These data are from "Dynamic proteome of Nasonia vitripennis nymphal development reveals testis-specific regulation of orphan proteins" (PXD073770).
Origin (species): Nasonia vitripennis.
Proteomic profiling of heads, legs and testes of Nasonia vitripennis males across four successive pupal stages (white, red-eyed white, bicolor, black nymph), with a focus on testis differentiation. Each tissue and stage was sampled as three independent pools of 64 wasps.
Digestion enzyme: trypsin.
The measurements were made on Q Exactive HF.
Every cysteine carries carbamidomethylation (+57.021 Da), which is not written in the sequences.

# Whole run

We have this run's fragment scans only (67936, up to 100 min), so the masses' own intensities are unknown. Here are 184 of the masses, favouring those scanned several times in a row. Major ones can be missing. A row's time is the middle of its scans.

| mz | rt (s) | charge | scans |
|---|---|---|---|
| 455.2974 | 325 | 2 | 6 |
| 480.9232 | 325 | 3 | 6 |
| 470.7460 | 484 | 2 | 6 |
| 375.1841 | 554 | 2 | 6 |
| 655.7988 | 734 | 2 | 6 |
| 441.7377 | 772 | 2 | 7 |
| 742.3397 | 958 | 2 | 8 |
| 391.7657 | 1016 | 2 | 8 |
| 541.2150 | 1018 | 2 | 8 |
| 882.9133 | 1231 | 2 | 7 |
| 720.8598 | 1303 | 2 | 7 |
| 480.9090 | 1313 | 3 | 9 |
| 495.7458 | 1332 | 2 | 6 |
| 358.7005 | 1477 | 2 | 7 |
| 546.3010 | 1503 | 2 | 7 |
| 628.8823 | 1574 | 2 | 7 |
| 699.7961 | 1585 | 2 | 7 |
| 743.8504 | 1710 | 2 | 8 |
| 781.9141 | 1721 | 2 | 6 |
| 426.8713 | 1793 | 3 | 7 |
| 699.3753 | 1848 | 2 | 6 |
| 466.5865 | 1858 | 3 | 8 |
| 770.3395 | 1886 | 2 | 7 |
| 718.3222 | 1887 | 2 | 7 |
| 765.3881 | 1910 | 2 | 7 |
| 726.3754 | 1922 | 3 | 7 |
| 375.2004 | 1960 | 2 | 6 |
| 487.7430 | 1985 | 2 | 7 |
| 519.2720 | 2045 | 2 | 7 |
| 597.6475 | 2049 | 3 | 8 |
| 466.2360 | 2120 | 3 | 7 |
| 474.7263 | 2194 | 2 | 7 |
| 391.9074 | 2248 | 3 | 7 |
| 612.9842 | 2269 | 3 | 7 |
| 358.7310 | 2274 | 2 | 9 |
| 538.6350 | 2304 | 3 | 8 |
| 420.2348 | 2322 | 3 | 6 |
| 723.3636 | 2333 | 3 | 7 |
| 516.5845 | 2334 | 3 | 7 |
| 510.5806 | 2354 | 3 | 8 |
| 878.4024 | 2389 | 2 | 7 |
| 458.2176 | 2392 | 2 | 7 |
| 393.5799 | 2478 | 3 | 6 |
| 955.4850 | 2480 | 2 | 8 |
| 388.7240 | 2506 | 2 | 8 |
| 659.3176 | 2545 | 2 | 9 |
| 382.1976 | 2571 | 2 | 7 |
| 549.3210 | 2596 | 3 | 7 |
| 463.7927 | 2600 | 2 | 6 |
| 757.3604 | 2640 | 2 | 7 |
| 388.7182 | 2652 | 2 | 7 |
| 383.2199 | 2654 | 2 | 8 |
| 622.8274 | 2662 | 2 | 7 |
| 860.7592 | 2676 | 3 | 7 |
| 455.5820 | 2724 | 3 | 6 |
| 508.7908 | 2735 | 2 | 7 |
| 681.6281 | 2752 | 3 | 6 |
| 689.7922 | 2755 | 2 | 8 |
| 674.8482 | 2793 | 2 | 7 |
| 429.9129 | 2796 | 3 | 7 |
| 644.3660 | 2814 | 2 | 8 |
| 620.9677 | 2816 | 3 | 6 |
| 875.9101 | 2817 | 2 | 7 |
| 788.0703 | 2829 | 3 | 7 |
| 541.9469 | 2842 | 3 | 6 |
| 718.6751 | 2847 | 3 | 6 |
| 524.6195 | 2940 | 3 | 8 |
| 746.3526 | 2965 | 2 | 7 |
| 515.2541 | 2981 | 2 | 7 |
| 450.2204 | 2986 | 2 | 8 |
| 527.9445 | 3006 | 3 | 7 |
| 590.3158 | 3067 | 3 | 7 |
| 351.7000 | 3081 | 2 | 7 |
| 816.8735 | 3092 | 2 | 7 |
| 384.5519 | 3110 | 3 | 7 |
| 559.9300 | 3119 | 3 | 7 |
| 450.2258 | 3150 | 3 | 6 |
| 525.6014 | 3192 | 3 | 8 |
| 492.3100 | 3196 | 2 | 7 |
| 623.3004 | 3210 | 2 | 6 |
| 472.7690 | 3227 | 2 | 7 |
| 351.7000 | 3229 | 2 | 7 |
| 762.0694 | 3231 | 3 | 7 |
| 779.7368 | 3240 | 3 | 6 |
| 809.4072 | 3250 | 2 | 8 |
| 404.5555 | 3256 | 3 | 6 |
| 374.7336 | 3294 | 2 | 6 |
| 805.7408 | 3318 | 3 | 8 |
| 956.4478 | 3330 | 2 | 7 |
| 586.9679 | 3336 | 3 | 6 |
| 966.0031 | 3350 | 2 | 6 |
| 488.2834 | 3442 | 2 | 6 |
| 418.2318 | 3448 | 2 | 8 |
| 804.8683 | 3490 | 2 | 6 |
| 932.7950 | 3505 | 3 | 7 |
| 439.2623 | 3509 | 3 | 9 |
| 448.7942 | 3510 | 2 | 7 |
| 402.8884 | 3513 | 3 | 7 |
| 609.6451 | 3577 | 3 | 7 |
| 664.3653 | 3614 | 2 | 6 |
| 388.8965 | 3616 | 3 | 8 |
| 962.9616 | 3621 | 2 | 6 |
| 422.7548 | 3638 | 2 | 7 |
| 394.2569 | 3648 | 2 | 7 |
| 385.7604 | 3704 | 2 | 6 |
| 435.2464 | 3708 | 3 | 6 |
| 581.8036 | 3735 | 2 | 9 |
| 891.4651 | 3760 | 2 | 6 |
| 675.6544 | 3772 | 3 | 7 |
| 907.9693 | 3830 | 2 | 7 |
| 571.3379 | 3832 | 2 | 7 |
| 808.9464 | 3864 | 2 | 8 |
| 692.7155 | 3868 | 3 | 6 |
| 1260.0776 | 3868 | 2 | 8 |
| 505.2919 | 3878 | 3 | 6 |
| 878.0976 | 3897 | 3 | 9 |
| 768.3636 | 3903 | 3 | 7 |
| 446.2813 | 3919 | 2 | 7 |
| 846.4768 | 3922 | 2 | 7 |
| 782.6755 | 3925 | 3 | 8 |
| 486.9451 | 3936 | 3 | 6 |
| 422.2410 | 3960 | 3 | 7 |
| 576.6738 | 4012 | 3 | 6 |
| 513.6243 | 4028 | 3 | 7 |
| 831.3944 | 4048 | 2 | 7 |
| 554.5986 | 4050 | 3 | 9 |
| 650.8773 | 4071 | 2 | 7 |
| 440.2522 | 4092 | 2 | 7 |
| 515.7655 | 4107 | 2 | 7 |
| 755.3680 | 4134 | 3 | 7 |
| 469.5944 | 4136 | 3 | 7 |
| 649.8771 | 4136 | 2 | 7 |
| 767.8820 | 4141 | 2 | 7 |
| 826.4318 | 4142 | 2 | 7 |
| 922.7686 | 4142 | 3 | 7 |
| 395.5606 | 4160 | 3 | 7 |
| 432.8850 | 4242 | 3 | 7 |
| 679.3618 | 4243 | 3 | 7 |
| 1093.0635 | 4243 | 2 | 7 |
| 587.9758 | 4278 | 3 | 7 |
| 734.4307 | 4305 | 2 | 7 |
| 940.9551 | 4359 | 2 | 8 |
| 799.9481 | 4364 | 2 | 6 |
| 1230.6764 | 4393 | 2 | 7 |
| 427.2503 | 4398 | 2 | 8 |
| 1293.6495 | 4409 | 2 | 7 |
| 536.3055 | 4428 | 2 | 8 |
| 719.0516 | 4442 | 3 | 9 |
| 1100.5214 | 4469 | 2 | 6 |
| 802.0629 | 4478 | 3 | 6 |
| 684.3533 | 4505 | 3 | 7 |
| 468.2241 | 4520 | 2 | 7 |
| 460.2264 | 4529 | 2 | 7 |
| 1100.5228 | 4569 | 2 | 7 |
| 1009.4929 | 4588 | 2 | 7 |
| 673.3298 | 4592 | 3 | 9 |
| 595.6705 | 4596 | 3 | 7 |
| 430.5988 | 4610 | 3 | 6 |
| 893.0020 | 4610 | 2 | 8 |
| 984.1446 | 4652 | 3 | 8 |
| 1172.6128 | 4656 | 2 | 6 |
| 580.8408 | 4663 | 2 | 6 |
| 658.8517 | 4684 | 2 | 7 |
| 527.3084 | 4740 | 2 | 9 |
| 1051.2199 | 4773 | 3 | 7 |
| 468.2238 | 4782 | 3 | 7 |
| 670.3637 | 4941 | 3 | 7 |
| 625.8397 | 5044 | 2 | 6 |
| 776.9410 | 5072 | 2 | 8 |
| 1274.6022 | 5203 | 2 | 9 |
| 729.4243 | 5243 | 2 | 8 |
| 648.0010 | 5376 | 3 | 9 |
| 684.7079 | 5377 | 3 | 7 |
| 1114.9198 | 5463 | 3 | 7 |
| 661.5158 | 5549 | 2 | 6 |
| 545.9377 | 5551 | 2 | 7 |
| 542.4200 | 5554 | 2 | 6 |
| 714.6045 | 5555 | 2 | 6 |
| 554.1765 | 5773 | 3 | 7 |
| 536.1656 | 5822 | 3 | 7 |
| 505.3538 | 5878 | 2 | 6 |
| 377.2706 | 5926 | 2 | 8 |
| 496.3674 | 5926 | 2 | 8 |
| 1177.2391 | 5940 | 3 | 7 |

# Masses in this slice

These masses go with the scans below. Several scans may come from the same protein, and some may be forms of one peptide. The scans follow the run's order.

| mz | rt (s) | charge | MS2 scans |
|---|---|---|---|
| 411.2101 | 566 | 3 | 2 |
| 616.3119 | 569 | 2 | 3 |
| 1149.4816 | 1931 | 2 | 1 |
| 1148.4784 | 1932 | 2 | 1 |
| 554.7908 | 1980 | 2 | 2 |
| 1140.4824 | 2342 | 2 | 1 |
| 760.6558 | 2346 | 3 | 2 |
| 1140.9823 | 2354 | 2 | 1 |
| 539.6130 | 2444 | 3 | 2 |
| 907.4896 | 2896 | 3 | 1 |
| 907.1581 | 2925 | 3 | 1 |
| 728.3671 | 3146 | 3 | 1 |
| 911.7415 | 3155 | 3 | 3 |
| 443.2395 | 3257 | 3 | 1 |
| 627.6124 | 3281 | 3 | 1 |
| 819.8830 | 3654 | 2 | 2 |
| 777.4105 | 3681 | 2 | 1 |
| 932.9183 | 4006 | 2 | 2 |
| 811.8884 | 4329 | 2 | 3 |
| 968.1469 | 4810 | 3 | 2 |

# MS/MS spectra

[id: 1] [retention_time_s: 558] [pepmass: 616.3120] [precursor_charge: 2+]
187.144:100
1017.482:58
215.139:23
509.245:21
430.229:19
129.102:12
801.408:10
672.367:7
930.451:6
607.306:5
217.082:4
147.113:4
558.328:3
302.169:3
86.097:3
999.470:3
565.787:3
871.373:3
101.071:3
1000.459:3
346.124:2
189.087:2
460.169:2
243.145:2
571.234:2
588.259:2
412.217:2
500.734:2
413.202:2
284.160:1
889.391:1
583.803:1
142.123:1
Peaks accounted for: 147.11 y1 +K | 430.23 y4 +PGE | 558.33 y5 +K | 672.37 y6 +N | 801.41 y7 +E | 930.45 y8 +E | 1017.48 y9 +S | 509.25 y9^2 | 565.79 y10^2 +I | 215.14 b2 +TI | 302.17 b3 +S | 129.10 y1-H2O | 412.22 y4-H2O | 999.47 y9-H2O | 1000.46 y9-NH3 | 500.73 y9-NH3^2 | 284.16 b3-H2O | 413.20 b4-H2O | 187.14 a2 | 607.31 precursor-H2O^2 | 189.09 int SE-CO | 217.08 int SE | 243.15 int NK | 346.12 int SEE | 460.17 int SEEN | 86.10 imm L/I
Rank 1: TISEENKPGEK
Conf.: confident
Protein: Succinate dehydrogenase [ubiquinone] flavoprotein subunit, mitochondrial (100119074, A0A7M6UDF0)

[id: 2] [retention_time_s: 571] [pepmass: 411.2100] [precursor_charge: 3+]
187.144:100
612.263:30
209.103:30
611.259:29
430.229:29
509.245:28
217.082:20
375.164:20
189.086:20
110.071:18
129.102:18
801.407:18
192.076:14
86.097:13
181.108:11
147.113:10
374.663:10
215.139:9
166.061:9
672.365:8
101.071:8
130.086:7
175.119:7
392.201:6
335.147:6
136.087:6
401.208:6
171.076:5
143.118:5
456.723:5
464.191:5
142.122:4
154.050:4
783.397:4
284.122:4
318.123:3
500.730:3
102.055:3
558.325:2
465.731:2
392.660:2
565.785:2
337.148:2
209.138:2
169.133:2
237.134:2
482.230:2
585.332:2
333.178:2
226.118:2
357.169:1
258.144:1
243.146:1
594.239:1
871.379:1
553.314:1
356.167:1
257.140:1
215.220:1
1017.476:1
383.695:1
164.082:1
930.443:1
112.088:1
The same neutral mass as scan 1, in a different charge state and at about the same time. Shared peaks include scan 1's y4, y5, y6, y7, y8, y9, y9^2 and y10^2.
Peaks accounted for: 147.11 y1 +K | 333.18 y3 +GE | 430.23 y4 +P | 558.33 y5 +K | 672.37 y6 +N | 801.41 y7 +E | 401.21 y7^2 | 930.44 y8 +E | 465.73 y8^2 | 1017.48 y9 +S | 509.25 y9^2 | 565.79 y10^2 +I | 215.14 b2 +TI | 129.10 y1-H2O | 130.09 y1-NH3 | 258.14 y2-H2O | 783.40 y7-H2O | 392.20 y7-H2O^2 | 456.72 y8-H2O^2 | 500.73 y9-NH3^2 | 187.14 a2 | 189.09 int SE-CO | 217.08 int SE | 243.15 int NK | 284.12 int PGE | 86.10 imm L/I | 102.06 imm E
Rank 1: TISEENKPGEK
Conf.: confident
Protein: Succinate dehydrogenase [ubiquinone] flavoprotein subunit, mitochondrial (100119074, A0A7M6UDF0)

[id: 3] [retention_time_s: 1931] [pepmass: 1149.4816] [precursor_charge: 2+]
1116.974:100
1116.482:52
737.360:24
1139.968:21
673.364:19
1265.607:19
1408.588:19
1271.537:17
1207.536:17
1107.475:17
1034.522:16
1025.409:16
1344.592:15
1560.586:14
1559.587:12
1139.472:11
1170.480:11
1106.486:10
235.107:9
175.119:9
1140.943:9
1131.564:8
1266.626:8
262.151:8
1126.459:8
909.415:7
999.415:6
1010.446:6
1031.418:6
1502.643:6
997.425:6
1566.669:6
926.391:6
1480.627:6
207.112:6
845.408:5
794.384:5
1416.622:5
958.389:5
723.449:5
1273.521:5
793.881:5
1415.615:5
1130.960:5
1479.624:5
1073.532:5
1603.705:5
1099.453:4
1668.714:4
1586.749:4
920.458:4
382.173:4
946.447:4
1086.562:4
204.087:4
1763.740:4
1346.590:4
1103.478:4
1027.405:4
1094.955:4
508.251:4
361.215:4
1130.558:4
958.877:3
Peaks accounted for: 175.12 y1 +R | 262.15 y2 +S | 361.22 y3 +V | 508.25 y4 +M[Oxidation] | 737.36 y7 +GTA | 909.42 y9 +GD | 1010.45 y10 +T | 1170.48 y11 +C | 1271.54 y12 +T | 1408.59 y13 +H | 1479.62 y14 +A | 1566.67 y15 +S | 1031.42 y19^2 | 235.11 b2 +AY | 382.17 b3 +F | 1025.41 b9 | 1126.46 b10 +T | 1559.59 b14 | 673.36 y7-CH4SO | 845.41 y9-CH4SO | 1106.49 y11-CH4SO | 1207.54 y12-CH4SO | 1344.59 y13-CH4SO | 1603.71 y16-CH4SO | 1763.74 y17-CH4SO | 207.11 a2 | 1139.47 precursor-H2O^2 | 1139.97 precursor-NH3^2 | 1480.63 y14 iso1 | 1560.59 b14 iso1
Rank 1: AYFSCTSAHTCTGDGTAM[Oxidation]VSR selected as M+2
Conf.: confident
Protein: Succinate dehydrogenase [ubiquinone] flavoprotein subunit, mitochondrial (100119074, A0A7M6UDF0)

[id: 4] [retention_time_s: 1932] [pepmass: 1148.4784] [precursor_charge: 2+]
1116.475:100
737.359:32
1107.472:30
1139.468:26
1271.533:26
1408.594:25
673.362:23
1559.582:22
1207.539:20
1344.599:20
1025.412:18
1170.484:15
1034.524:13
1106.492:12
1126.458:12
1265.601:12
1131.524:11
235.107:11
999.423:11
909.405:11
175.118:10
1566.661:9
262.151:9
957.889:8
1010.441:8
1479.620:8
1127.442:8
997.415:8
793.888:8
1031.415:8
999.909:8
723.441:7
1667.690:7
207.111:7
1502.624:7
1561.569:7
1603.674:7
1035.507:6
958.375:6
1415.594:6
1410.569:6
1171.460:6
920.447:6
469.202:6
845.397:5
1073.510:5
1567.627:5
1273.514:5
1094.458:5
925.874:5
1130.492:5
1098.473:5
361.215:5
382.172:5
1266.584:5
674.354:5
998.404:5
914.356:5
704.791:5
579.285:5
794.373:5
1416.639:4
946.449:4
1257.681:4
Peaks accounted for: 175.12 y1 +R | 262.15 y2 +S | 361.22 y3 +V | 579.29 y5 +AM[Oxidation] | 737.36 y7 +GT | 909.41 y9 +GD | 1010.44 y10 +T | 1170.48 y11 +C | 1271.53 y12 +T | 1408.59 y13 +H | 704.79 y13^2 | 1479.62 y14 +A | 1566.66 y15 +S | 1667.69 y16 +T | 957.89 y18^2 +SC | 1031.42 y19^2 +F | 235.11 b2 +AY | 382.17 b3 +F | 469.20 b4 +S | 1025.41 b9 | 1126.46 b10 +T | 1559.58 b14 | 673.36 y7-CH4SO | 946.45 y10-CH4SO | 1106.49 y11-CH4SO | 1207.54 y12-CH4SO | 1344.60 y13-CH4SO | 999.42 y19-CH4SO^2 | 207.11 a2 | 997.42 a9 | 1116.48 precursor-CH4SO^2 | 1139.47 precursor-H2O^2
Rank 1: AYFSCTSAHTCTGDGTAM[Oxidation]VSR
Conf.: confident
Protein: Succinate dehydrogenase [ubiquinone] flavoprotein subunit, mitochondrial (100119074, A0A7M6UDF0)

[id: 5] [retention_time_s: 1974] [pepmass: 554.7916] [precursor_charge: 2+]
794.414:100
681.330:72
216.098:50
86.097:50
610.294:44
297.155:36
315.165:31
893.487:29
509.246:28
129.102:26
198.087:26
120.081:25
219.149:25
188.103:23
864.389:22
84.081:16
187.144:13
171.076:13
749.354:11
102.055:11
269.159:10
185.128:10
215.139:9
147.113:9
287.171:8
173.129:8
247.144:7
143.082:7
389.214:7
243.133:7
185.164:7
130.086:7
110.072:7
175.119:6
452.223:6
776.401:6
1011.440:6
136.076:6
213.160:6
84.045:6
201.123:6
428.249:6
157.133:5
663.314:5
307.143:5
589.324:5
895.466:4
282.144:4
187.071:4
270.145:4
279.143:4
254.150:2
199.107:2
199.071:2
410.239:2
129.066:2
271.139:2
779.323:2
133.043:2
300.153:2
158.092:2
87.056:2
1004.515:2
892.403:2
Peaks accounted for: 175.12 y1 +R | 452.22 y4 +GYG | 509.25 y5 +G | 610.29 y6 +T | 681.33 y7 +A | 794.41 y8 +L | 893.49 y9 +V | 216.10 b2 +NT | 315.17 b3 +V | 428.25 b4 +L | 158.09 y1-NH3 | 663.31 y7-H2O | 776.40 y8-H2O | 198.09 b2-H2O | 199.07 b2-NH3 | 297.16 b3-H2O | 410.24 b4-H2O | 87.06 a1 | 188.10 a2 | 287.17 a3 | 157.13 int LA-CO | 173.13 int TV-CO | 185.13 int LA | 185.16 int VL-CO | 201.12 int TV | 213.16 int VL | 86.10 imm L/I | 136.08 imm Y
Rank 1: NTVLATGGYGR
Conf.: confident
Protein: Succinate dehydrogenase [ubiquinone] flavoprotein subunit, mitochondrial (100119074, A0A7M6UDF0)

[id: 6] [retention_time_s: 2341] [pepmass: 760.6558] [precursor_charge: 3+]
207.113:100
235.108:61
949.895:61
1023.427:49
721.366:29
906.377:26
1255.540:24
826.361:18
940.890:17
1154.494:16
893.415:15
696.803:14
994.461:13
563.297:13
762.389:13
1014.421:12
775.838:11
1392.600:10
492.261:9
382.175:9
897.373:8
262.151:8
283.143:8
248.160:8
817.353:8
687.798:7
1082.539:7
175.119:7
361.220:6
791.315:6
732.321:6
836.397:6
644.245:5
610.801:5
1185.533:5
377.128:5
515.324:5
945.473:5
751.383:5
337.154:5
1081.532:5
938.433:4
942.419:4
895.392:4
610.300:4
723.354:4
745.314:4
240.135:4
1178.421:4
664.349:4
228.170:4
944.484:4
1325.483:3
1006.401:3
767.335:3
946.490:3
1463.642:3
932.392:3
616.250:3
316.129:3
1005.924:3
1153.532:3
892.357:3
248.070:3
Compared with scan 4, this peptide measures about 16.00 Da lighter. The peaks in common include scan 4's b2, b3, y1, y2 and y3. Moved by the same mass: scan 4's y5 to 563.30, y7 to 721.37, y9 to 893.42, y10 to 994.46, y11 to 1154.49.
Peaks accounted for: 175.12 y1 +R | 262.15 y2 +S | 361.22 y3 +V | 492.26 y4 +M | 563.30 y5 +A | 664.35 y6 +T | 721.37 y7 +G | 836.40 y8 +D | 893.42 y9 +G | 994.46 y10 +T | 1154.49 y11 +C | 1255.54 y12 +T | 1392.60 y13 +H | 696.80 y13^2 | 1463.64 y14 +A | 732.32 y14^2 | 775.84 y15^2 +S | 826.36 y16^2 +T | 906.38 y17^2 +C | 949.90 y18^2 +S | 1023.43 y19^2 +F | 235.11 b2 +AY | 382.18 b3 +F | 687.80 y13-H2O^2 | 817.35 y16-H2O^2 | 897.37 y17-H2O^2 | 940.89 y18-H2O^2 | 1014.42 y19-H2O^2 | 207.11 a2 | 248.07 int SC
Rank 1: AYFSCTSAHTCTGDGTAMVSR
Conf.: confident
Protein: Succinate dehydrogenase [ubiquinone] flavoprotein subunit, mitochondrial (100119074, A0A7M6UDF0)

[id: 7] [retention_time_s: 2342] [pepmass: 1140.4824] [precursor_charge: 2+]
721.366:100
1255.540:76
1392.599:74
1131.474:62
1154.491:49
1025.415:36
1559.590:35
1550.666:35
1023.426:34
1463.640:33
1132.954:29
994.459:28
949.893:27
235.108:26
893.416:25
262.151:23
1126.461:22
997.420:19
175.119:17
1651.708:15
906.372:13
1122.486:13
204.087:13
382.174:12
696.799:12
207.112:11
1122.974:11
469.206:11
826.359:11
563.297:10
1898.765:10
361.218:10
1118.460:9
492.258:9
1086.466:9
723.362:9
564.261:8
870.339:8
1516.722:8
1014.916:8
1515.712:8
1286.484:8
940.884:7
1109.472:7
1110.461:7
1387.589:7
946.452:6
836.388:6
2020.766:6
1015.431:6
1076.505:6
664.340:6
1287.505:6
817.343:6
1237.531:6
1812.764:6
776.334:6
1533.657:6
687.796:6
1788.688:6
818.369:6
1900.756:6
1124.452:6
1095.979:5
Same neutral mass as scan 6, in a different charge state and at about the same time. Recurring here: scan 6's y12, y13, y13^2, y14, y16^2, y17^2, y18^2 and y19^2.
Peaks accounted for: 175.12 y1 +R | 262.15 y2 +S | 361.22 y3 +V | 492.26 y4 +M | 563.30 y5 +A | 664.34 y6 +T | 721.37 y7 +G | 836.39 y8 +D | 893.42 y9 +G | 994.46 y10 +T | 1154.49 y11 +C | 1255.54 y12 +T | 1392.60 y13 +H | 696.80 y13^2 | 1463.64 y14 +A | 1550.67 y15 +S | 1651.71 y16 +T | 826.36 y16^2 | 906.37 y17^2 +C | 1898.77 y18 +S | 949.89 y18^2 | 1023.43 y19^2 +F | 235.11 b2 +AY | 382.17 b3 +F | 469.21 b4 +S | 1025.42 b9 | 1126.46 b10 +T | 1286.48 b11 +C | 1559.59 b14 +TGD | 1788.69 b17 +GTA | 1237.53 y12-H2O | 687.80 y13-H2O^2 | 1533.66 y15-NH3 | 940.88 y18-H2O^2 | 1014.92 y19-NH3^2 | 870.34 b8-H2O | 207.11 a2 | 997.42 a9 | 1131.47 precursor-H2O^2
Rank 1: AYFSCTSAHTCTGDGTAMVSR
Conf.: confident
Protein: Succinate dehydrogenase [ubiquinone] flavoprotein subunit, mitochondrial (100119074, A0A7M6UDF0)

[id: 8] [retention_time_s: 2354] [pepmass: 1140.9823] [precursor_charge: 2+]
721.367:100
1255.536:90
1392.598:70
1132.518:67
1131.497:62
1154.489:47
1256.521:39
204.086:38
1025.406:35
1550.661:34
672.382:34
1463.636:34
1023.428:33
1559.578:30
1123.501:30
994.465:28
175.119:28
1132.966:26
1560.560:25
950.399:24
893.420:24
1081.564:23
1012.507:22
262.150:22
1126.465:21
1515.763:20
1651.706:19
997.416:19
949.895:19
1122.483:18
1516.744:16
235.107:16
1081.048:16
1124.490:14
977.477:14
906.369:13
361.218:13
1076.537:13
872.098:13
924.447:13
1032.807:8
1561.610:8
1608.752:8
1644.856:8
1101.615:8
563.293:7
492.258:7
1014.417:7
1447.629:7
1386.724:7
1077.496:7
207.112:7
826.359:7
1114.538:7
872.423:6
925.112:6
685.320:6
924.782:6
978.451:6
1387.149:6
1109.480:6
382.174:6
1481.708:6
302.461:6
Peaks accounted for: 175.12 y1 +R | 262.15 y2 +S | 361.22 y3 +V | 492.26 y4 +M | 563.29 y5 +A | 721.37 y7 +GT | 893.42 y9 +GD | 994.47 y10 +T | 1154.49 y11 +C | 1255.54 y12 +T | 1392.60 y13 +H | 1463.64 y14 +A | 1550.66 y15 +S | 1651.71 y16 +T | 826.36 y16^2 | 906.37 y17^2 +C | 949.90 y18^2 +S | 1023.43 y19^2 +F | 235.11 b2 +AY | 382.17 b3 +F | 1025.41 b9 | 1126.47 b10 +T | 1559.58 b14 | 1014.42 y19-H2O^2 | 207.11 a2 | 997.42 a9 | 950.40 y18^2 iso1
Rank 1: AYFSCTSAHTCTGDGTAMVSR selected as M+1
Conf.: confident
Protein: Succinate dehydrogenase [ubiquinone] flavoprotein subunit, mitochondrial (100119074, A0A7M6UDF0)

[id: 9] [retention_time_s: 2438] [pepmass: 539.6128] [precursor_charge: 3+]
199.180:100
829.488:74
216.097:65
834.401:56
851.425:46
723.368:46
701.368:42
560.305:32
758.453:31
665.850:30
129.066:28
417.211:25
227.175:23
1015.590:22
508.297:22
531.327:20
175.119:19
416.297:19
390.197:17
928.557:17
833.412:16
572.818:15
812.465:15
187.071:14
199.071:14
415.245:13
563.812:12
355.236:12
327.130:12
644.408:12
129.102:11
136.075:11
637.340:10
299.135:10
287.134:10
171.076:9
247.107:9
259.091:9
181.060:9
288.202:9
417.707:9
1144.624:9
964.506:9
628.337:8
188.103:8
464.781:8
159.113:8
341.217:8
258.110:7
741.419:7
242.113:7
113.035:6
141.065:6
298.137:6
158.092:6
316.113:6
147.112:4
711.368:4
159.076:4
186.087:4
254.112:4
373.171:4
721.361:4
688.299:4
Peaks accounted for: 175.12 y1 +R | 288.20 y2 +I | 416.30 y3 +K | 531.33 y4 +D | 644.41 y5 +L | 758.45 y6 +N | 829.49 y7 +A | 415.25 y7^2 | 928.56 y8 +V | 464.78 y8^2 | 1015.59 y9 +S | 508.30 y9^2 | 1144.62 y10 +E | 572.82 y10^2 | 637.34 y11^2 +E | 665.85 y12^2 +G | 701.37 y13^2 +A | 216.10 b2 +TN | 287.13 b3 +A | 158.09 y1-NH3 | 741.42 y6-NH3 | 812.47 y7-NH3 | 563.81 y10-H2O^2 | 628.34 y11-H2O^2 | 199.07 b2-NH3 | 327.13 b4-NH3 | 188.10 a2 | 129.07 int AG | 159.08 int GE-CO | 186.09 int NA | 187.07 int GE | 258.11 int AGE | 259.09 int EE | 316.11 int GEE
Rank 1: TNAGEESVANLDKIR
Conf.: confident
Protein: Succinate dehydrogenase [ubiquinone] flavoprotein subunit, mitochondrial (100119074, A0A7M6UDF0)
Likely interfering peptide: LIQYGLNEK, charge 2, m/z 539.30; its peaks: 147.11 y1 | 227.18 b2 | 355.24 b3 | 390.20 y3 | 560.31 y5 | 723.37 y6 | 851.43 y7 | 964.51 y8

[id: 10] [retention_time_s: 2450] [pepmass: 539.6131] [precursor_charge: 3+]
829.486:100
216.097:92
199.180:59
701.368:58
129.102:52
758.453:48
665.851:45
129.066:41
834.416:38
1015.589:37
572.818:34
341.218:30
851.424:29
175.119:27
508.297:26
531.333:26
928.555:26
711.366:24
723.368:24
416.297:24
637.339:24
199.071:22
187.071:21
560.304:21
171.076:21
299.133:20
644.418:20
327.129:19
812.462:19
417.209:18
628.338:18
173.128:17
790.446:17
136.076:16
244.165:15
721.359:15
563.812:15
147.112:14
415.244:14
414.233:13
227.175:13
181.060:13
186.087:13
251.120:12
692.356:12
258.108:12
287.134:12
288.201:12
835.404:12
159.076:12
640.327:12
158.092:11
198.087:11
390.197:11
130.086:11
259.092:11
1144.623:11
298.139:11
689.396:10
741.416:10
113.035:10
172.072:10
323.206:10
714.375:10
The same precursor as scan 9 and at about the same time. Recurring here: scan 9's y8, y9, y9^2, y10, y10^2, y11^2, y12^2 and y13^2.
Peaks accounted for: 175.12 y1 +R | 288.20 y2 +I | 416.30 y3 +K | 758.45 y6 +NLD | 829.49 y7 +A | 415.24 y7^2 | 928.56 y8 +V | 1015.59 y9 +S | 508.30 y9^2 | 1144.62 y10 +E | 572.82 y10^2 | 637.34 y11^2 +E | 665.85 y12^2 +G | 701.37 y13^2 +A | 216.10 b2 +TN | 287.13 b3 +A | 158.09 y1-NH3 | 741.42 y6-NH3 | 812.46 y7-NH3 | 563.81 y10-H2O^2 | 628.34 y11-H2O^2 | 198.09 b2-H2O | 199.07 b2-NH3 | 327.13 b4-NH3 | 129.07 int AG | 159.08 int GE-CO | 186.09 int NA | 187.07 int GE | 258.11 int AGE | 259.09 int EE
Rank 1: TNAGEESVANLDKIR
Conf.: confident
Protein: Succinate dehydrogenase [ubiquinone] flavoprotein subunit, mitochondrial (100119074, A0A7M6UDF0)
Likely interfering peptide: LIQYGLNEK, charge 2, m/z 539.30; its peaks: 147.11 y1 | 227.18 b2 | 390.20 y3 | 560.30 y5 | 723.37 y6 | 851.42 y7

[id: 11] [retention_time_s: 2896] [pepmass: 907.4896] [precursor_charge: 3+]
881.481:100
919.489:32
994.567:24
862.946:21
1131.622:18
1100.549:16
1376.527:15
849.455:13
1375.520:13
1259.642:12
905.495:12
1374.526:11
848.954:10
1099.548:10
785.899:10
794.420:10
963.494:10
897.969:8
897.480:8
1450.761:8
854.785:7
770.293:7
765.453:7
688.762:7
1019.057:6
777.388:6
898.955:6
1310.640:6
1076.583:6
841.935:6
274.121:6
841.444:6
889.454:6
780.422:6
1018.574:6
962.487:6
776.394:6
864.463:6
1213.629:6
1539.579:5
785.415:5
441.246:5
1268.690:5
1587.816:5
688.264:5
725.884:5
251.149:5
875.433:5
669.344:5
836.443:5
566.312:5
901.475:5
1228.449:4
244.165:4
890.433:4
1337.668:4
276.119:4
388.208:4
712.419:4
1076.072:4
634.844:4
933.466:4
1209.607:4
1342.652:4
Peaks accounted for: 881.48 y8 | 441.25 y8^2 | 994.57 y9 +L | 1131.62 y10 +H | 566.31 y10^2 | 1268.69 y11 +H | 634.84 y11^2 | 1018.57 y17^2 | 1076.07 y18^2 +D | 854.79 y22^3 | 933.47 b9 | 1209.61 b11 +YL | 1337.67 b12 +Q | 669.34 b12^2 | 1450.76 b13 +L | 725.88 b13^2 | 1587.82 b14 +H | 794.42 b14^2 | 862.95 b15^2 +H | 919.49 b16^2 +L | 864.46 y8-NH3 | 785.42 b14-H2O^2 | 785.90 b14-NH3^2 | 251.15 int HI | 388.21 int LHH | 1076.58 y18^2 iso1
Rank 1: GVGPEKDHIYLQLHHLPPEQLAAR selected as M+2
Conf.: probable
Protein: Succinate dehydrogenase [ubiquinone] flavoprotein subunit, mitochondrial (100119074, A0A7M6UDF0)

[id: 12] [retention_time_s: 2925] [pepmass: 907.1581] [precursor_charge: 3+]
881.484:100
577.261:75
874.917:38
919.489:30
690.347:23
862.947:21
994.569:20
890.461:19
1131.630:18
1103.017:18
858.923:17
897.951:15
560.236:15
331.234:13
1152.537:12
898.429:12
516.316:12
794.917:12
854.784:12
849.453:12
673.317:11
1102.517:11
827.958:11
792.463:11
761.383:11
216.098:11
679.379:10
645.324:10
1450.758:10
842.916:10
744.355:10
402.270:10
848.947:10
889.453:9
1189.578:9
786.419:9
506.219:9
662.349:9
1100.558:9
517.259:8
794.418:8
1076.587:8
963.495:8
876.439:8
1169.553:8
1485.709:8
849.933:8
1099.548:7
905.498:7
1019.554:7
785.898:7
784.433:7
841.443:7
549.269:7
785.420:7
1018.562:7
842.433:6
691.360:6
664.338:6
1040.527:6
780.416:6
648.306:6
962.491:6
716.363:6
Peaks accounted for: 784.43 y7 | 881.48 y8 +P | 994.57 y9 +L | 1131.63 y10 +H | 1018.56 y17^2 | 1450.76 b13 | 794.42 b14^2 +H | 862.95 b15^2 +H | 919.49 b16^2 +L | 785.42 b14-H2O^2 | 785.90 b14-NH3^2 | 794.92 b14^2 iso1
Rank 1: GVGPEKDHIYLQLHHLPPEQLAAR selected as M+1
Conf.: probable
Protein: Succinate dehydrogenase [ubiquinone] flavoprotein subunit, mitochondrial (100119074, A0A7M6UDF0)

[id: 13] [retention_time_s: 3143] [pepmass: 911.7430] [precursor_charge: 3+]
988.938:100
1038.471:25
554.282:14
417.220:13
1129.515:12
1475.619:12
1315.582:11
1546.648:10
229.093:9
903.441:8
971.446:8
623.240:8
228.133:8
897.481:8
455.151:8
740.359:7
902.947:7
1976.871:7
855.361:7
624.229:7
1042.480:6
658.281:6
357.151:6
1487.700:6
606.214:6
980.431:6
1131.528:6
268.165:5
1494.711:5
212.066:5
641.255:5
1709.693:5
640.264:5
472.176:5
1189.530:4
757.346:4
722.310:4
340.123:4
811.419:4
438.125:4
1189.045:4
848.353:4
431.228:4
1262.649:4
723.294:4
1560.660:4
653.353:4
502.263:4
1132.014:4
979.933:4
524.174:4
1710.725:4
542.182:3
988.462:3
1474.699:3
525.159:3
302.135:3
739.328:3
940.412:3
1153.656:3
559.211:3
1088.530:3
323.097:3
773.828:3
Peaks accounted for: 417.22 y4 | 554.28 y5 +H | 653.35 y6 +V | 811.42 y8 +AS | 971.45 y9 +C | 1042.48 y10 +A | 1129.52 y11 +S | 1315.58 y13 +GE | 1475.62 y14 +C | 1546.65 y15 +A | 773.83 y15^2 | 1709.69 y16 +Y | 855.36 y16^2 | 940.41 y18^2 +GL | 1976.87 y19 +P | 988.94 y19^2 | 1038.47 y20^2 +V | 1131.53 y22^2 +SV | 1189.05 y23^2 +D | 229.09 b2 +NN | 357.15 b3 +Q | 472.18 b4 +D | 559.21 b5 +S | 658.28 b6 +V | 757.35 b7 +V | 979.93 y19-H2O^2 | 980.43 y19-NH3^2 | 212.07 b2-NH3 | 340.12 b3-NH3 | 455.15 b4-NH3 | 542.18 b5-NH3 | 640.26 b6-H2O | 641.26 b6-NH3 | 739.33 b7-H2O | 268.17 int PGL | 302.14 int DSV | 431.23 int PGLY | 502.26 int PGLYA
Rank 1: NNQDSVVPGLYACGESACASVHGANR
Conf.: confident
Protein: Succinate dehydrogenase [ubiquinone] flavoprotein subunit, mitochondrial (100119074, A0A7M6UDF0)

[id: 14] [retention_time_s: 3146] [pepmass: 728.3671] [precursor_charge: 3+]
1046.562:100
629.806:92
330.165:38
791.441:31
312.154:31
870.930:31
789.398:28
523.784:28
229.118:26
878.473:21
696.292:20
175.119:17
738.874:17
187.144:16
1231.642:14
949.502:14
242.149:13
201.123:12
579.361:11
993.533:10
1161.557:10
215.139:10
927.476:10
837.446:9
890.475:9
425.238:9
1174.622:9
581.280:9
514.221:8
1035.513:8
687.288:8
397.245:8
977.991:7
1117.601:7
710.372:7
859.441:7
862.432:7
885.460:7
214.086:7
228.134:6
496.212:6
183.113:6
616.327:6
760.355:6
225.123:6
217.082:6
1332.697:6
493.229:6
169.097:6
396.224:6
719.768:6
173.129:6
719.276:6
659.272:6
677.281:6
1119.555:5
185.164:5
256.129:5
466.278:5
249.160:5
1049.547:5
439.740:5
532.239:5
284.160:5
Peaks accounted for: 175.12 y1 +R | 466.28 y3 +YK | 579.36 y4 +L | 791.44 y6 +PD | 396.22 y6^2 | 878.47 y7 +S | 439.74 y7^2 | 949.50 y8 +A | 1046.56 y9 +P | 523.78 y9^2 | 1117.60 y10 +A | 1174.62 y11 +G | 1231.64 y12 +G | 616.33 y12^2 | 1332.70 y13 +T | 710.37 y14^2 +S | 738.87 y15^2 +G | 789.40 y16^2 +T | 870.93 y17^2 +Y | 927.48 y18^2 +L | 977.99 y19^2 +T | 1035.51 y20^2 +D | 229.12 b2 +ID | 330.17 b3 +T | 312.15 b3-H2O | 425.24 b4-H2O | 201.12 a2 | 169.10 int AP | 187.14 int TL-CO | 215.14 int TL | 217.08 int DT | 256.13 int PAS | 493.23 int DTLY
Rank 1: IDTLYTGSTGGAPASPDLYKR
Conf.: probable
Protein: Medium-chain acyl-CoA ligase ACSF2, mitochondrial (A0A7M7G6I5)

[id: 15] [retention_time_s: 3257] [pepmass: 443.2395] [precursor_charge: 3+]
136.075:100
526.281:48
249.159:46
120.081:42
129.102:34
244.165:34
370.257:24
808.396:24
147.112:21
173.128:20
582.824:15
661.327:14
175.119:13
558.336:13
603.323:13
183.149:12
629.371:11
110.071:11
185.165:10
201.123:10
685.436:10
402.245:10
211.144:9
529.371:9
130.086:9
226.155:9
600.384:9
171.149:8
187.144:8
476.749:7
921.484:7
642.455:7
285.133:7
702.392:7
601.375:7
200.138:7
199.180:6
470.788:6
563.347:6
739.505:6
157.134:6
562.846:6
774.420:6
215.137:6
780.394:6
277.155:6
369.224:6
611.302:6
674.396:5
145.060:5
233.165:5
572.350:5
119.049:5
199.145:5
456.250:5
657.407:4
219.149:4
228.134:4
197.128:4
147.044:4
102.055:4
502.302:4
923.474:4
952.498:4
Peaks accounted for: 147.11 y1 +K | 244.17 y2 +P | 952.50 y7 | 476.75 y7^2 | 526.28 y8^2 +V | 582.82 y9^2 +I | 277.16 b2 +YI | 129.10 y1-H2O | 130.09 y1-NH3 | 226.16 y2-H2O | 249.16 a2 | 102.06 imm E | 120.08 imm F | 136.08 imm Y
Rank 1: YIVFREEFPK
Conf.: confident
Protein: Medium-chain acyl-CoA ligase ACSF2, mitochondrial (A0A7M7G6I5)

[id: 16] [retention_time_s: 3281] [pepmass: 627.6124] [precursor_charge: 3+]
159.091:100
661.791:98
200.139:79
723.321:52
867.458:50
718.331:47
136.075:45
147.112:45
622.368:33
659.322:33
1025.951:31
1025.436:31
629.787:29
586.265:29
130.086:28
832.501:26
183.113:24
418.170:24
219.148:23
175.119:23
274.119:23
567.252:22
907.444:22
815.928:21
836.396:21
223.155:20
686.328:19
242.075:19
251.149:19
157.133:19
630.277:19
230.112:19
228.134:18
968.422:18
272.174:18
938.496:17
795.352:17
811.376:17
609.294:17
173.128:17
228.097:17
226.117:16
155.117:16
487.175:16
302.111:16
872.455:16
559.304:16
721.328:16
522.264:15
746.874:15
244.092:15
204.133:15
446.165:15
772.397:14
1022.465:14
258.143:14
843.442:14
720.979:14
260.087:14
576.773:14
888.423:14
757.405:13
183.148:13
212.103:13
Peaks accounted for: 175.12 y1 +R | 212.10 y3^2 +M[Oxidation]T | 586.27 y4 +Y | 723.32 y5 +H | 836.40 y6 +I | 907.44 y7 +A | 1022.47 y8 +D | 661.79 y11^2 +GDQ | 718.33 y12^2 +L | 811.38 y13^2 +W | 260.09 b3 +GSD | 446.17 b4 +W | 522.26 y4-CH4SO | 659.32 y5-CH4SO | 843.44 y7-CH4SO | 567.25 y9-NH3^2 | 242.08 b3-H2O | 418.17 a4 | 136.08 imm Y | 159.09 imm W
Rank 1: GSDWLGDQDAIHYM[Oxidation]TR
Conf.: confident
Protein: Succinate dehydrogenase [ubiquinone] flavoprotein subunit, mitochondrial (100119074, A0A7M6UDF0)

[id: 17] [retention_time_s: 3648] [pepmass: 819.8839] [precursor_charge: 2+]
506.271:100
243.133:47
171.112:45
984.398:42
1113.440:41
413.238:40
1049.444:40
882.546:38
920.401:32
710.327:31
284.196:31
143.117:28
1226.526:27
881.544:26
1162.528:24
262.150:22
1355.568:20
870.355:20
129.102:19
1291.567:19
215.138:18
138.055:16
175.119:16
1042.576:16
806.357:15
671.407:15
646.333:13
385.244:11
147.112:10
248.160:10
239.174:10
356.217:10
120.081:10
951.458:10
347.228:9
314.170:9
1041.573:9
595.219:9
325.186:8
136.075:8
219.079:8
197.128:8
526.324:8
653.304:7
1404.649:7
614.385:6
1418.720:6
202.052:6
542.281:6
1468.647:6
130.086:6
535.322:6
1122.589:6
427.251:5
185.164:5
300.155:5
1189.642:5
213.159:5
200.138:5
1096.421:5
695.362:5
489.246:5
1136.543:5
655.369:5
Peaks accounted for: 175.12 y1 +R | 262.15 y2 +S | 506.27 y4 +PF | 653.30 y5 +M[Oxidation] | 710.33 y6 +G | 870.36 y7 +C | 984.40 y8 +N | 1113.44 y9 +E | 1226.53 y10 +L | 1355.57 y11 +E | 1468.65 y12 +I | 171.11 b2 +AV | 284.20 b3 +I | 413.24 b4 +E | 526.32 b5 +L | 655.37 b6 +E | 489.25 y4-NH3 | 646.33 y6-CH4SO | 806.36 y7-CH4SO | 920.40 y8-CH4SO | 1049.44 y9-CH4SO | 1096.42 y9-NH3 | 1162.53 y10-CH4SO | 1291.57 y11-CH4SO | 1404.65 y12-CH4SO | 143.12 a2 | 385.24 a4 | 185.16 int VI-CO | 213.16 int VI | 215.14 int IE-CO | 243.13 int IE | 356.22 int IEL | 120.08 imm F
Rank 1: AVIELENCGM[Oxidation]PFSR
Conf.: confident
Protein: Succinate dehydrogenase [ubiquinone] flavoprotein subunit, mitochondrial (100119074, A0A7M6UDF0)
Likely interfering peptide: AM[Oxidation]DNFCPLGPAVVTK, charge 2, m/z 818.39; its peaks: 147.11 y1 | 219.08 b2 | 248.16 y2 | 347.23 y3 | 595.22 b5 | 614.39 y6 | 671.41 y7 | 881.54 y9 | 1041.57 y10

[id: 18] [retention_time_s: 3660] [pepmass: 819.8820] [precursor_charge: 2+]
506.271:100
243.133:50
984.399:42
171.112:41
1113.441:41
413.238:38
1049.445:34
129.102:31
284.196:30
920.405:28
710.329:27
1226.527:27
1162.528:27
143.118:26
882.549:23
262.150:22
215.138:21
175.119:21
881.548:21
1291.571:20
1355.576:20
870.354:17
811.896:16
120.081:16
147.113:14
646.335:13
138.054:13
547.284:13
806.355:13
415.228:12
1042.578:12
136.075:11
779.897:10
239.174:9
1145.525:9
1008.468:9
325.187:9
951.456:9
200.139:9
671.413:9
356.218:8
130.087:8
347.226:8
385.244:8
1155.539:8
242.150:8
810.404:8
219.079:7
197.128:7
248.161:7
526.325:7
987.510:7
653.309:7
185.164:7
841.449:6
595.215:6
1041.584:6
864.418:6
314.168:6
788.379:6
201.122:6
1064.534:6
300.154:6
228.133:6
The same precursor as scan 17 and at about the same time. The peaks in common include scan 17's y4, y5, y6, y7, y8, y9, y10 and y11.
Peaks accounted for: 175.12 y1 +R | 262.15 y2 +S | 506.27 y4 +PF | 653.31 y5 +M[Oxidation] | 710.33 y6 +G | 870.35 y7 +C | 984.40 y8 +N | 1113.44 y9 +E | 1226.53 y10 +L | 1355.58 y11 +E | 171.11 b2 +AV | 284.20 b3 +I | 413.24 b4 +E | 526.33 b5 +L | 806.36 y7-CH4SO | 920.41 y8-CH4SO | 1049.45 y9-CH4SO | 1162.53 y10-CH4SO | 1291.57 y11-CH4SO | 143.12 a2 | 385.24 a4 | 215.14 int IE-CO | 243.13 int IE | 356.22 int IEL | 120.08 imm F
Rank 1: AVIELENCGM[Oxidation]PFSR
Conf.: confident
Protein: Succinate dehydrogenase [ubiquinone] flavoprotein subunit, mitochondrial (100119074, A0A7M6UDF0)

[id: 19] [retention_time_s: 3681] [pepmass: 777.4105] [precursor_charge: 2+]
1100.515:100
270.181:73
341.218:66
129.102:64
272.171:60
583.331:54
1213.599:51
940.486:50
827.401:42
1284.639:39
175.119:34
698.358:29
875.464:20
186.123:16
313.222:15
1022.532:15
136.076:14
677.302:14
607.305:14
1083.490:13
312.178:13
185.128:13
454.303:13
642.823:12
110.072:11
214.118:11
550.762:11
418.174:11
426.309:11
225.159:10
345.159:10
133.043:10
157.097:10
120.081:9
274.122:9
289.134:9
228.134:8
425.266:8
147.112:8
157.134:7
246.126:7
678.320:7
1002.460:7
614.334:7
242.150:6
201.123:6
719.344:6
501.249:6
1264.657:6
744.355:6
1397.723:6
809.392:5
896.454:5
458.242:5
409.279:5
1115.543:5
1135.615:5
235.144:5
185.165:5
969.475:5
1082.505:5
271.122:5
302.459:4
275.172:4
Peaks accounted for: 175.12 y1 +R | 312.18 y2 +H | 425.27 y3 +L | 583.33 y5 +GT | 698.36 y6 +D | 827.40 y7 +E | 940.49 y8 +L | 1100.52 y9 +C | 550.76 y9^2 | 1213.60 y10 +L | 607.31 y10^2 | 1284.64 y11 +A | 642.82 y11^2 | 1397.72 y12 +I | 157.10 b2 +GV | 270.18 b3 +I | 341.22 b4 +A | 454.30 b5 +L | 614.33 b6 +C | 809.39 y7-H2O | 1082.51 y9-H2O | 1083.49 y9-NH3 | 129.10 a2 | 313.22 a4 | 426.31 a5 | 157.13 int IA-CO | 185.13 int IA | 246.13 int LC-CO | 274.12 int LC | 345.16 int ALC | 458.24 int IALC | 110.07 imm H | 133.04 imm C(cam)
Rank 1: GVIALCLEDGTLHR
Conf.: confident
Protein: Succinate dehydrogenase [ubiquinone] flavoprotein subunit, mitochondrial (100119074, A0A7M6UDF0)

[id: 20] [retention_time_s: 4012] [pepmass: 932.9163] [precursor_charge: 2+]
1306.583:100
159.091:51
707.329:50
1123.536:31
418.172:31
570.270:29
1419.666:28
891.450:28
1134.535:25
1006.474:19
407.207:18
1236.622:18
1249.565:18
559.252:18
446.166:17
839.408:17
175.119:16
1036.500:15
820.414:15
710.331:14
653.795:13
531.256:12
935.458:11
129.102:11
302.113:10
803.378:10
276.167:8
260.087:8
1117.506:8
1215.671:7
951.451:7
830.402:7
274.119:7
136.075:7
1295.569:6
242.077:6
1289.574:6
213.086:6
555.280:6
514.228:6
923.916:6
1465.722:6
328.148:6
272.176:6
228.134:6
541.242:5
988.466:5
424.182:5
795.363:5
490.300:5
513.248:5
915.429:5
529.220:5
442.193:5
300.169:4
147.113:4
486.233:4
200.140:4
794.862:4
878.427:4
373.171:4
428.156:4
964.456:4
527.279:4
Relative to scan 16, this peptide measures about 16.00 Da lighter. Recurring here: scan 16's b3, b4 and y1. Shifted by that mass: scan 16's y4 to 570.27, y5 to 707.33, y6 to 820.41, y7 to 891.45, y8 to 1006.47.
Peaks accounted for: 175.12 y1 +R | 276.17 y2 +T | 407.21 y3 +M | 570.27 y4 +Y | 707.33 y5 +H | 820.41 y6 +I | 891.45 y7 +A | 1006.47 y8 +D | 1134.54 y9 +Q | 1249.57 y10 +D | 1306.58 y11 +G | 653.80 y11^2 | 1419.67 y12 +L | 710.33 y12^2 | 803.38 y13^2 +W | 260.09 b3 +GSD | 446.17 b4 +W | 559.25 b5 +L | 1295.57 b12 | 988.47 y8-H2O | 1117.51 y9-NH3 | 794.86 y13-NH3^2 | 242.08 b3-H2O | 428.16 b4-H2O | 541.24 b5-H2O | 418.17 a4 | 531.26 a5 | 923.92 precursor-H2O^2 | 272.18 int WL-CO | 274.12 int DW-CO | 300.17 int WL | 302.11 int DW | 136.08 imm Y | 159.09 imm W | 795.36 y13-NH3^2 iso1
Rank 1: GSDWLGDQDAIHYMTR
Conf.: confident
Protein: Succinate dehydrogenase [ubiquinone] flavoprotein subunit, mitochondrial (100119074, A0A7M6UDF0)

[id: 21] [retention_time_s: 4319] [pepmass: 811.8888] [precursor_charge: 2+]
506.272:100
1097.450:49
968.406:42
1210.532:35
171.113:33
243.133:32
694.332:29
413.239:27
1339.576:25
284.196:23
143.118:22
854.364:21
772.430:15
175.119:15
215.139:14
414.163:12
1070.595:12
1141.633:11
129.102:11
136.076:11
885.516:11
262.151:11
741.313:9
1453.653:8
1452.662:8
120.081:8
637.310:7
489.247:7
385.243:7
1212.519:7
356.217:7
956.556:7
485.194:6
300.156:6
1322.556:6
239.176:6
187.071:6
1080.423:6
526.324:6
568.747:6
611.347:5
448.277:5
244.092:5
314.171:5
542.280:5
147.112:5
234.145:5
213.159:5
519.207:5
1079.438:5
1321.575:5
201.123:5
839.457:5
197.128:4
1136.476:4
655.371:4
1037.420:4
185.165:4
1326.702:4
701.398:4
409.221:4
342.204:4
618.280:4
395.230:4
Relative to scan 18, the neutral mass is about 15.99 Da lighter. The peaks in common include scan 18's b2, b3, b4, b5, y1, y2 and y4. Shifted by that mass: that scan's y5 to 637.31, y6 to 694.33, y7 to 854.36, y8 to 968.41, y9 to 1097.45.
Peaks accounted for: 175.12 y1 +R | 262.15 y2 +S | 409.22 y3 +F | 506.27 y4 +P | 637.31 y5 +M | 694.33 y6 +G | 854.36 y7 +C | 968.41 y8 +N | 1097.45 y9 +E | 1210.53 y10 +L | 1339.58 y11 +E | 1452.66 y12 +I | 171.11 b2 +AV | 284.20 b3 +I | 413.24 b4 +E | 526.32 b5 +L | 655.37 b6 +E | 489.25 y4-NH3 | 1079.44 y9-H2O | 1080.42 y9-NH3 | 1321.58 y11-H2O | 1322.56 y11-NH3 | 395.23 b4-H2O | 143.12 a2 | 385.24 a4 | 185.17 int VI-CO | 213.16 int VI | 215.14 int IE-CO | 243.13 int IE | 244.09 int EN | 342.20 int VIE | 356.22 int IEL | 120.08 imm F | 1453.65 y12 iso1
Rank 1: AVIELENCGMPFSR
Conf.: confident
Protein: Succinate dehydrogenase [ubiquinone] flavoprotein subunit, mitochondrial (100119074, A0A7M6UDF0)

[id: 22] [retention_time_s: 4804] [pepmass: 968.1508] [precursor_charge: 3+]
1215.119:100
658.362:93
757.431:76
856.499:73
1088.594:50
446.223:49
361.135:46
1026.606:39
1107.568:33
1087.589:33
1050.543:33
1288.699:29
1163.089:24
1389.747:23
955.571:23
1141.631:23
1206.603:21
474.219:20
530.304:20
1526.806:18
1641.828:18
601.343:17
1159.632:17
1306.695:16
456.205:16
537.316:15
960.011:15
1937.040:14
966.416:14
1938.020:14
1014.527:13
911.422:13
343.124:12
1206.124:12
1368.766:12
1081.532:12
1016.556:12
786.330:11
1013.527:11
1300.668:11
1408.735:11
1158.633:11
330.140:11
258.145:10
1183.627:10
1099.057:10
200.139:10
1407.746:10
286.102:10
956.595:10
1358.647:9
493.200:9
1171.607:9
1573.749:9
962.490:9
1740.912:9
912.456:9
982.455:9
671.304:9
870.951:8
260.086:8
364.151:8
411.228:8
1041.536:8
Peaks accounted for: 530.30 y6 | 601.34 y7 +A | 658.36 y8 +G | 757.43 y9 +V | 856.50 y10 +V | 955.57 y11 +V | 1026.61 y12 +A | 1141.63 y13 +D | 1288.70 y14 +F | 1389.75 y15 +T | 1526.81 y16 +H | 1641.83 y17 +D | 1740.91 y18 +V | 870.95 y18^2 | 1050.54 y21^2 +YPV | 1107.57 y22^2 +N | 1171.61 y23^2 +Q | 1215.12 y24^2 +S | 361.14 b4 | 474.22 b5 +I | 966.42 b9 | 960.01 y20-H2O^2 | 1041.54 y21-H2O^2 | 1099.06 y22-NH3^2 | 1163.09 y23-NH3^2 | 1206.60 y24-NH3^2 | 286.10 b3-H2O | 343.12 b4-H2O | 456.21 b5-H2O | 671.30 b7-H2O | 786.33 b8-NH3 | 446.22 a5 | 258.15 int GIS | 260.09 int SDG | 330.14 int SQN | 364.15 int TFD | 493.20 int SQNY
Rank 1: TSDGISQNYPVVDHTFDAVVVGAGGAGLR
Conf.: confident
Protein: Succinate dehydrogenase [ubiquinone] flavoprotein subunit, mitochondrial (100119074, A0A7M6UDF0)

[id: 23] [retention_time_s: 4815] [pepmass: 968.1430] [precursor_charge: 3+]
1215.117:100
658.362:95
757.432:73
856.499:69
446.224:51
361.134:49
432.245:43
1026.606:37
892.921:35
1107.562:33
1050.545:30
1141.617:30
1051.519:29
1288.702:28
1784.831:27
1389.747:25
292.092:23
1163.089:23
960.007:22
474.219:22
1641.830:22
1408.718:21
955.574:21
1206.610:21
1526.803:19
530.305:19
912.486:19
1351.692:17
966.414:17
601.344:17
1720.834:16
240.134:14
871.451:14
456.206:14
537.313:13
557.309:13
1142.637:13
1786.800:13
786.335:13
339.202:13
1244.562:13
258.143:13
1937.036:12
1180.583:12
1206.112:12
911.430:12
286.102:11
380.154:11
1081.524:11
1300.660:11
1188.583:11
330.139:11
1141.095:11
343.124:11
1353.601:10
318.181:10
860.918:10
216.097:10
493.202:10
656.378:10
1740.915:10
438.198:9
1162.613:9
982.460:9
Same precursor as scan 22 and at about the same time. The peaks in common include scan 22's y14, y15, y16, y17, y18, y21^2, y22^2 and y24^2.
Peaks accounted for: 530.31 y6 | 601.34 y7 +A | 658.36 y8 +G | 757.43 y9 +V | 856.50 y10 +V | 955.57 y11 +V | 1026.61 y12 +A | 1288.70 y14 +FD | 1389.75 y15 +T | 1526.80 y16 +H | 1641.83 y17 +D | 1740.92 y18 +V | 1937.04 y20 +PV | 1050.55 y21^2 +Y | 1107.56 y22^2 +N | 1215.12 y24^2 +SQ | 361.13 b4 | 474.22 b5 +I | 966.41 b9 | 960.01 y20-H2O^2 | 1163.09 y23-NH3^2 | 1206.11 y24-H2O^2 | 1206.61 y24-NH3^2 | 286.10 b3-H2O | 343.12 b4-H2O | 456.21 b5-H2O | 786.34 b8-NH3 | 446.22 a5 | 216.10 int SQ | 240.13 int GIS-H2O | 258.14 int GIS | 330.14 int SQN | 493.20 int SQNY
Rank 1: TSDGISQNYPVVDHTFDAVVVGAGGAGLR
Conf.: probable
Protein: Succinate dehydrogenase [ubiquinone] flavoprotein subunit, mitochondrial (100119074, A0A7M6UDF0)

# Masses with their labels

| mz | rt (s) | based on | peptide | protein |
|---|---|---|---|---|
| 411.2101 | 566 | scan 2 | TISEENKPGEK | Succinate dehydrogenase [ubiquinone] flavoprotein subunit, mitochondrial (A0A7M6UDF0) |
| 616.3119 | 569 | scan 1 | TISEENKPGEK | Succinate dehydrogenase [ubiquinone] flavoprotein subunit, mitochondrial (A0A7M6UDF0) |
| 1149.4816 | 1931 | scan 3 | AYFSCTSAHTCTGDGTAM[Oxidation]VSR selected as M+2 | Succinate dehydrogenase [ubiquinone] flavoprotein subunit, mitochondrial (A0A7M6UDF0) |
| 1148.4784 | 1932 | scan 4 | AYFSCTSAHTCTGDGTAM[Oxidation]VSR | Succinate dehydrogenase [ubiquinone] flavoprotein subunit, mitochondrial (A0A7M6UDF0) |
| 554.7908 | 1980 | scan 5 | NTVLATGGYGR | Succinate dehydrogenase [ubiquinone] flavoprotein subunit, mitochondrial (A0A7M6UDF0) |
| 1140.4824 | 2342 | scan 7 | AYFSCTSAHTCTGDGTAMVSR | Succinate dehydrogenase [ubiquinone] flavoprotein subunit, mitochondrial (A0A7M6UDF0) |
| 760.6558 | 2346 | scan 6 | AYFSCTSAHTCTGDGTAMVSR | Succinate dehydrogenase [ubiquinone] flavoprotein subunit, mitochondrial (A0A7M6UDF0) |
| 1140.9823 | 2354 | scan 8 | AYFSCTSAHTCTGDGTAMVSR selected as M+1 | Succinate dehydrogenase [ubiquinone] flavoprotein subunit, mitochondrial (A0A7M6UDF0) |
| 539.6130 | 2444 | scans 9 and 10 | TNAGEESVANLDKIR | Succinate dehydrogenase [ubiquinone] flavoprotein subunit, mitochondrial (A0A7M6UDF0) |
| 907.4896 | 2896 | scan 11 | GVGPEKDHIYLQLHHLPPEQLAAR selected as M+2 | Succinate dehydrogenase [ubiquinone] flavoprotein subunit, mitochondrial (A0A7M6UDF0) |
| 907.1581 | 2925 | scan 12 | GVGPEKDHIYLQLHHLPPEQLAAR selected as M+1 | Succinate dehydrogenase [ubiquinone] flavoprotein subunit, mitochondrial (A0A7M6UDF0) |
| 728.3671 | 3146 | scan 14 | IDTLYTGSTGGAPASPDLYKR | Medium-chain acyl-CoA ligase ACSF2, mitochondrial (A0A7M7G6I5) |
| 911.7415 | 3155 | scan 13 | NNQDSVVPGLYACGESACASVHGANR | Succinate dehydrogenase [ubiquinone] flavoprotein subunit, mitochondrial (A0A7M6UDF0) |
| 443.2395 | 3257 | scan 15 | YIVFREEFPK | Medium-chain acyl-CoA ligase ACSF2, mitochondrial (A0A7M7G6I5) |
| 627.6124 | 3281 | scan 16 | GSDWLGDQDAIHYM[Oxidation]TR | Succinate dehydrogenase [ubiquinone] flavoprotein subunit, mitochondrial (A0A7M6UDF0) |
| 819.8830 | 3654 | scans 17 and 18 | AVIELENCGM[Oxidation]PFSR | Succinate dehydrogenase [ubiquinone] flavoprotein subunit, mitochondrial (A0A7M6UDF0) |
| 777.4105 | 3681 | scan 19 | GVIALCLEDGTLHR | Succinate dehydrogenase [ubiquinone] flavoprotein subunit, mitochondrial (A0A7M6UDF0) |
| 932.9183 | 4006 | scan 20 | GSDWLGDQDAIHYMTR | Succinate dehydrogenase [ubiquinone] flavoprotein subunit, mitochondrial (A0A7M6UDF0) |
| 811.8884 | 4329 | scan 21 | AVIELENCGMPFSR | Succinate dehydrogenase [ubiquinone] flavoprotein subunit, mitochondrial (A0A7M6UDF0) |
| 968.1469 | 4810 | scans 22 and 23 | TSDGISQNYPVVDHTFDAVVVGAGGAGLR | Succinate dehydrogenase [ubiquinone] flavoprotein subunit, mitochondrial (A0A7M6UDF0) |

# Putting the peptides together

- Scans 1, 2, 3, 4, 5, 6, 7, 8, 9, 10, 11, 12, 13, 16, 17, 18, 19, 20, 21, 22 and 23: 10 peptides of Succinate dehydrogenase [ubiquinone] flavoprotein subunit, mitochondrial (100119074, A0A7M6UDF0). These scans cover residues 44-72, 126-141, 146-159, 230-243, 248-279, 353-376, 423-448, 467-477 and 483-497 of its 661 residues.
- Scans 14 and 15: 2 peptides of Medium-chain acyl-CoA ligase ACSF2, mitochondrial (A0A7M7G6I5). These scans cover residues 346-366 and 556-565 of its 592 residues.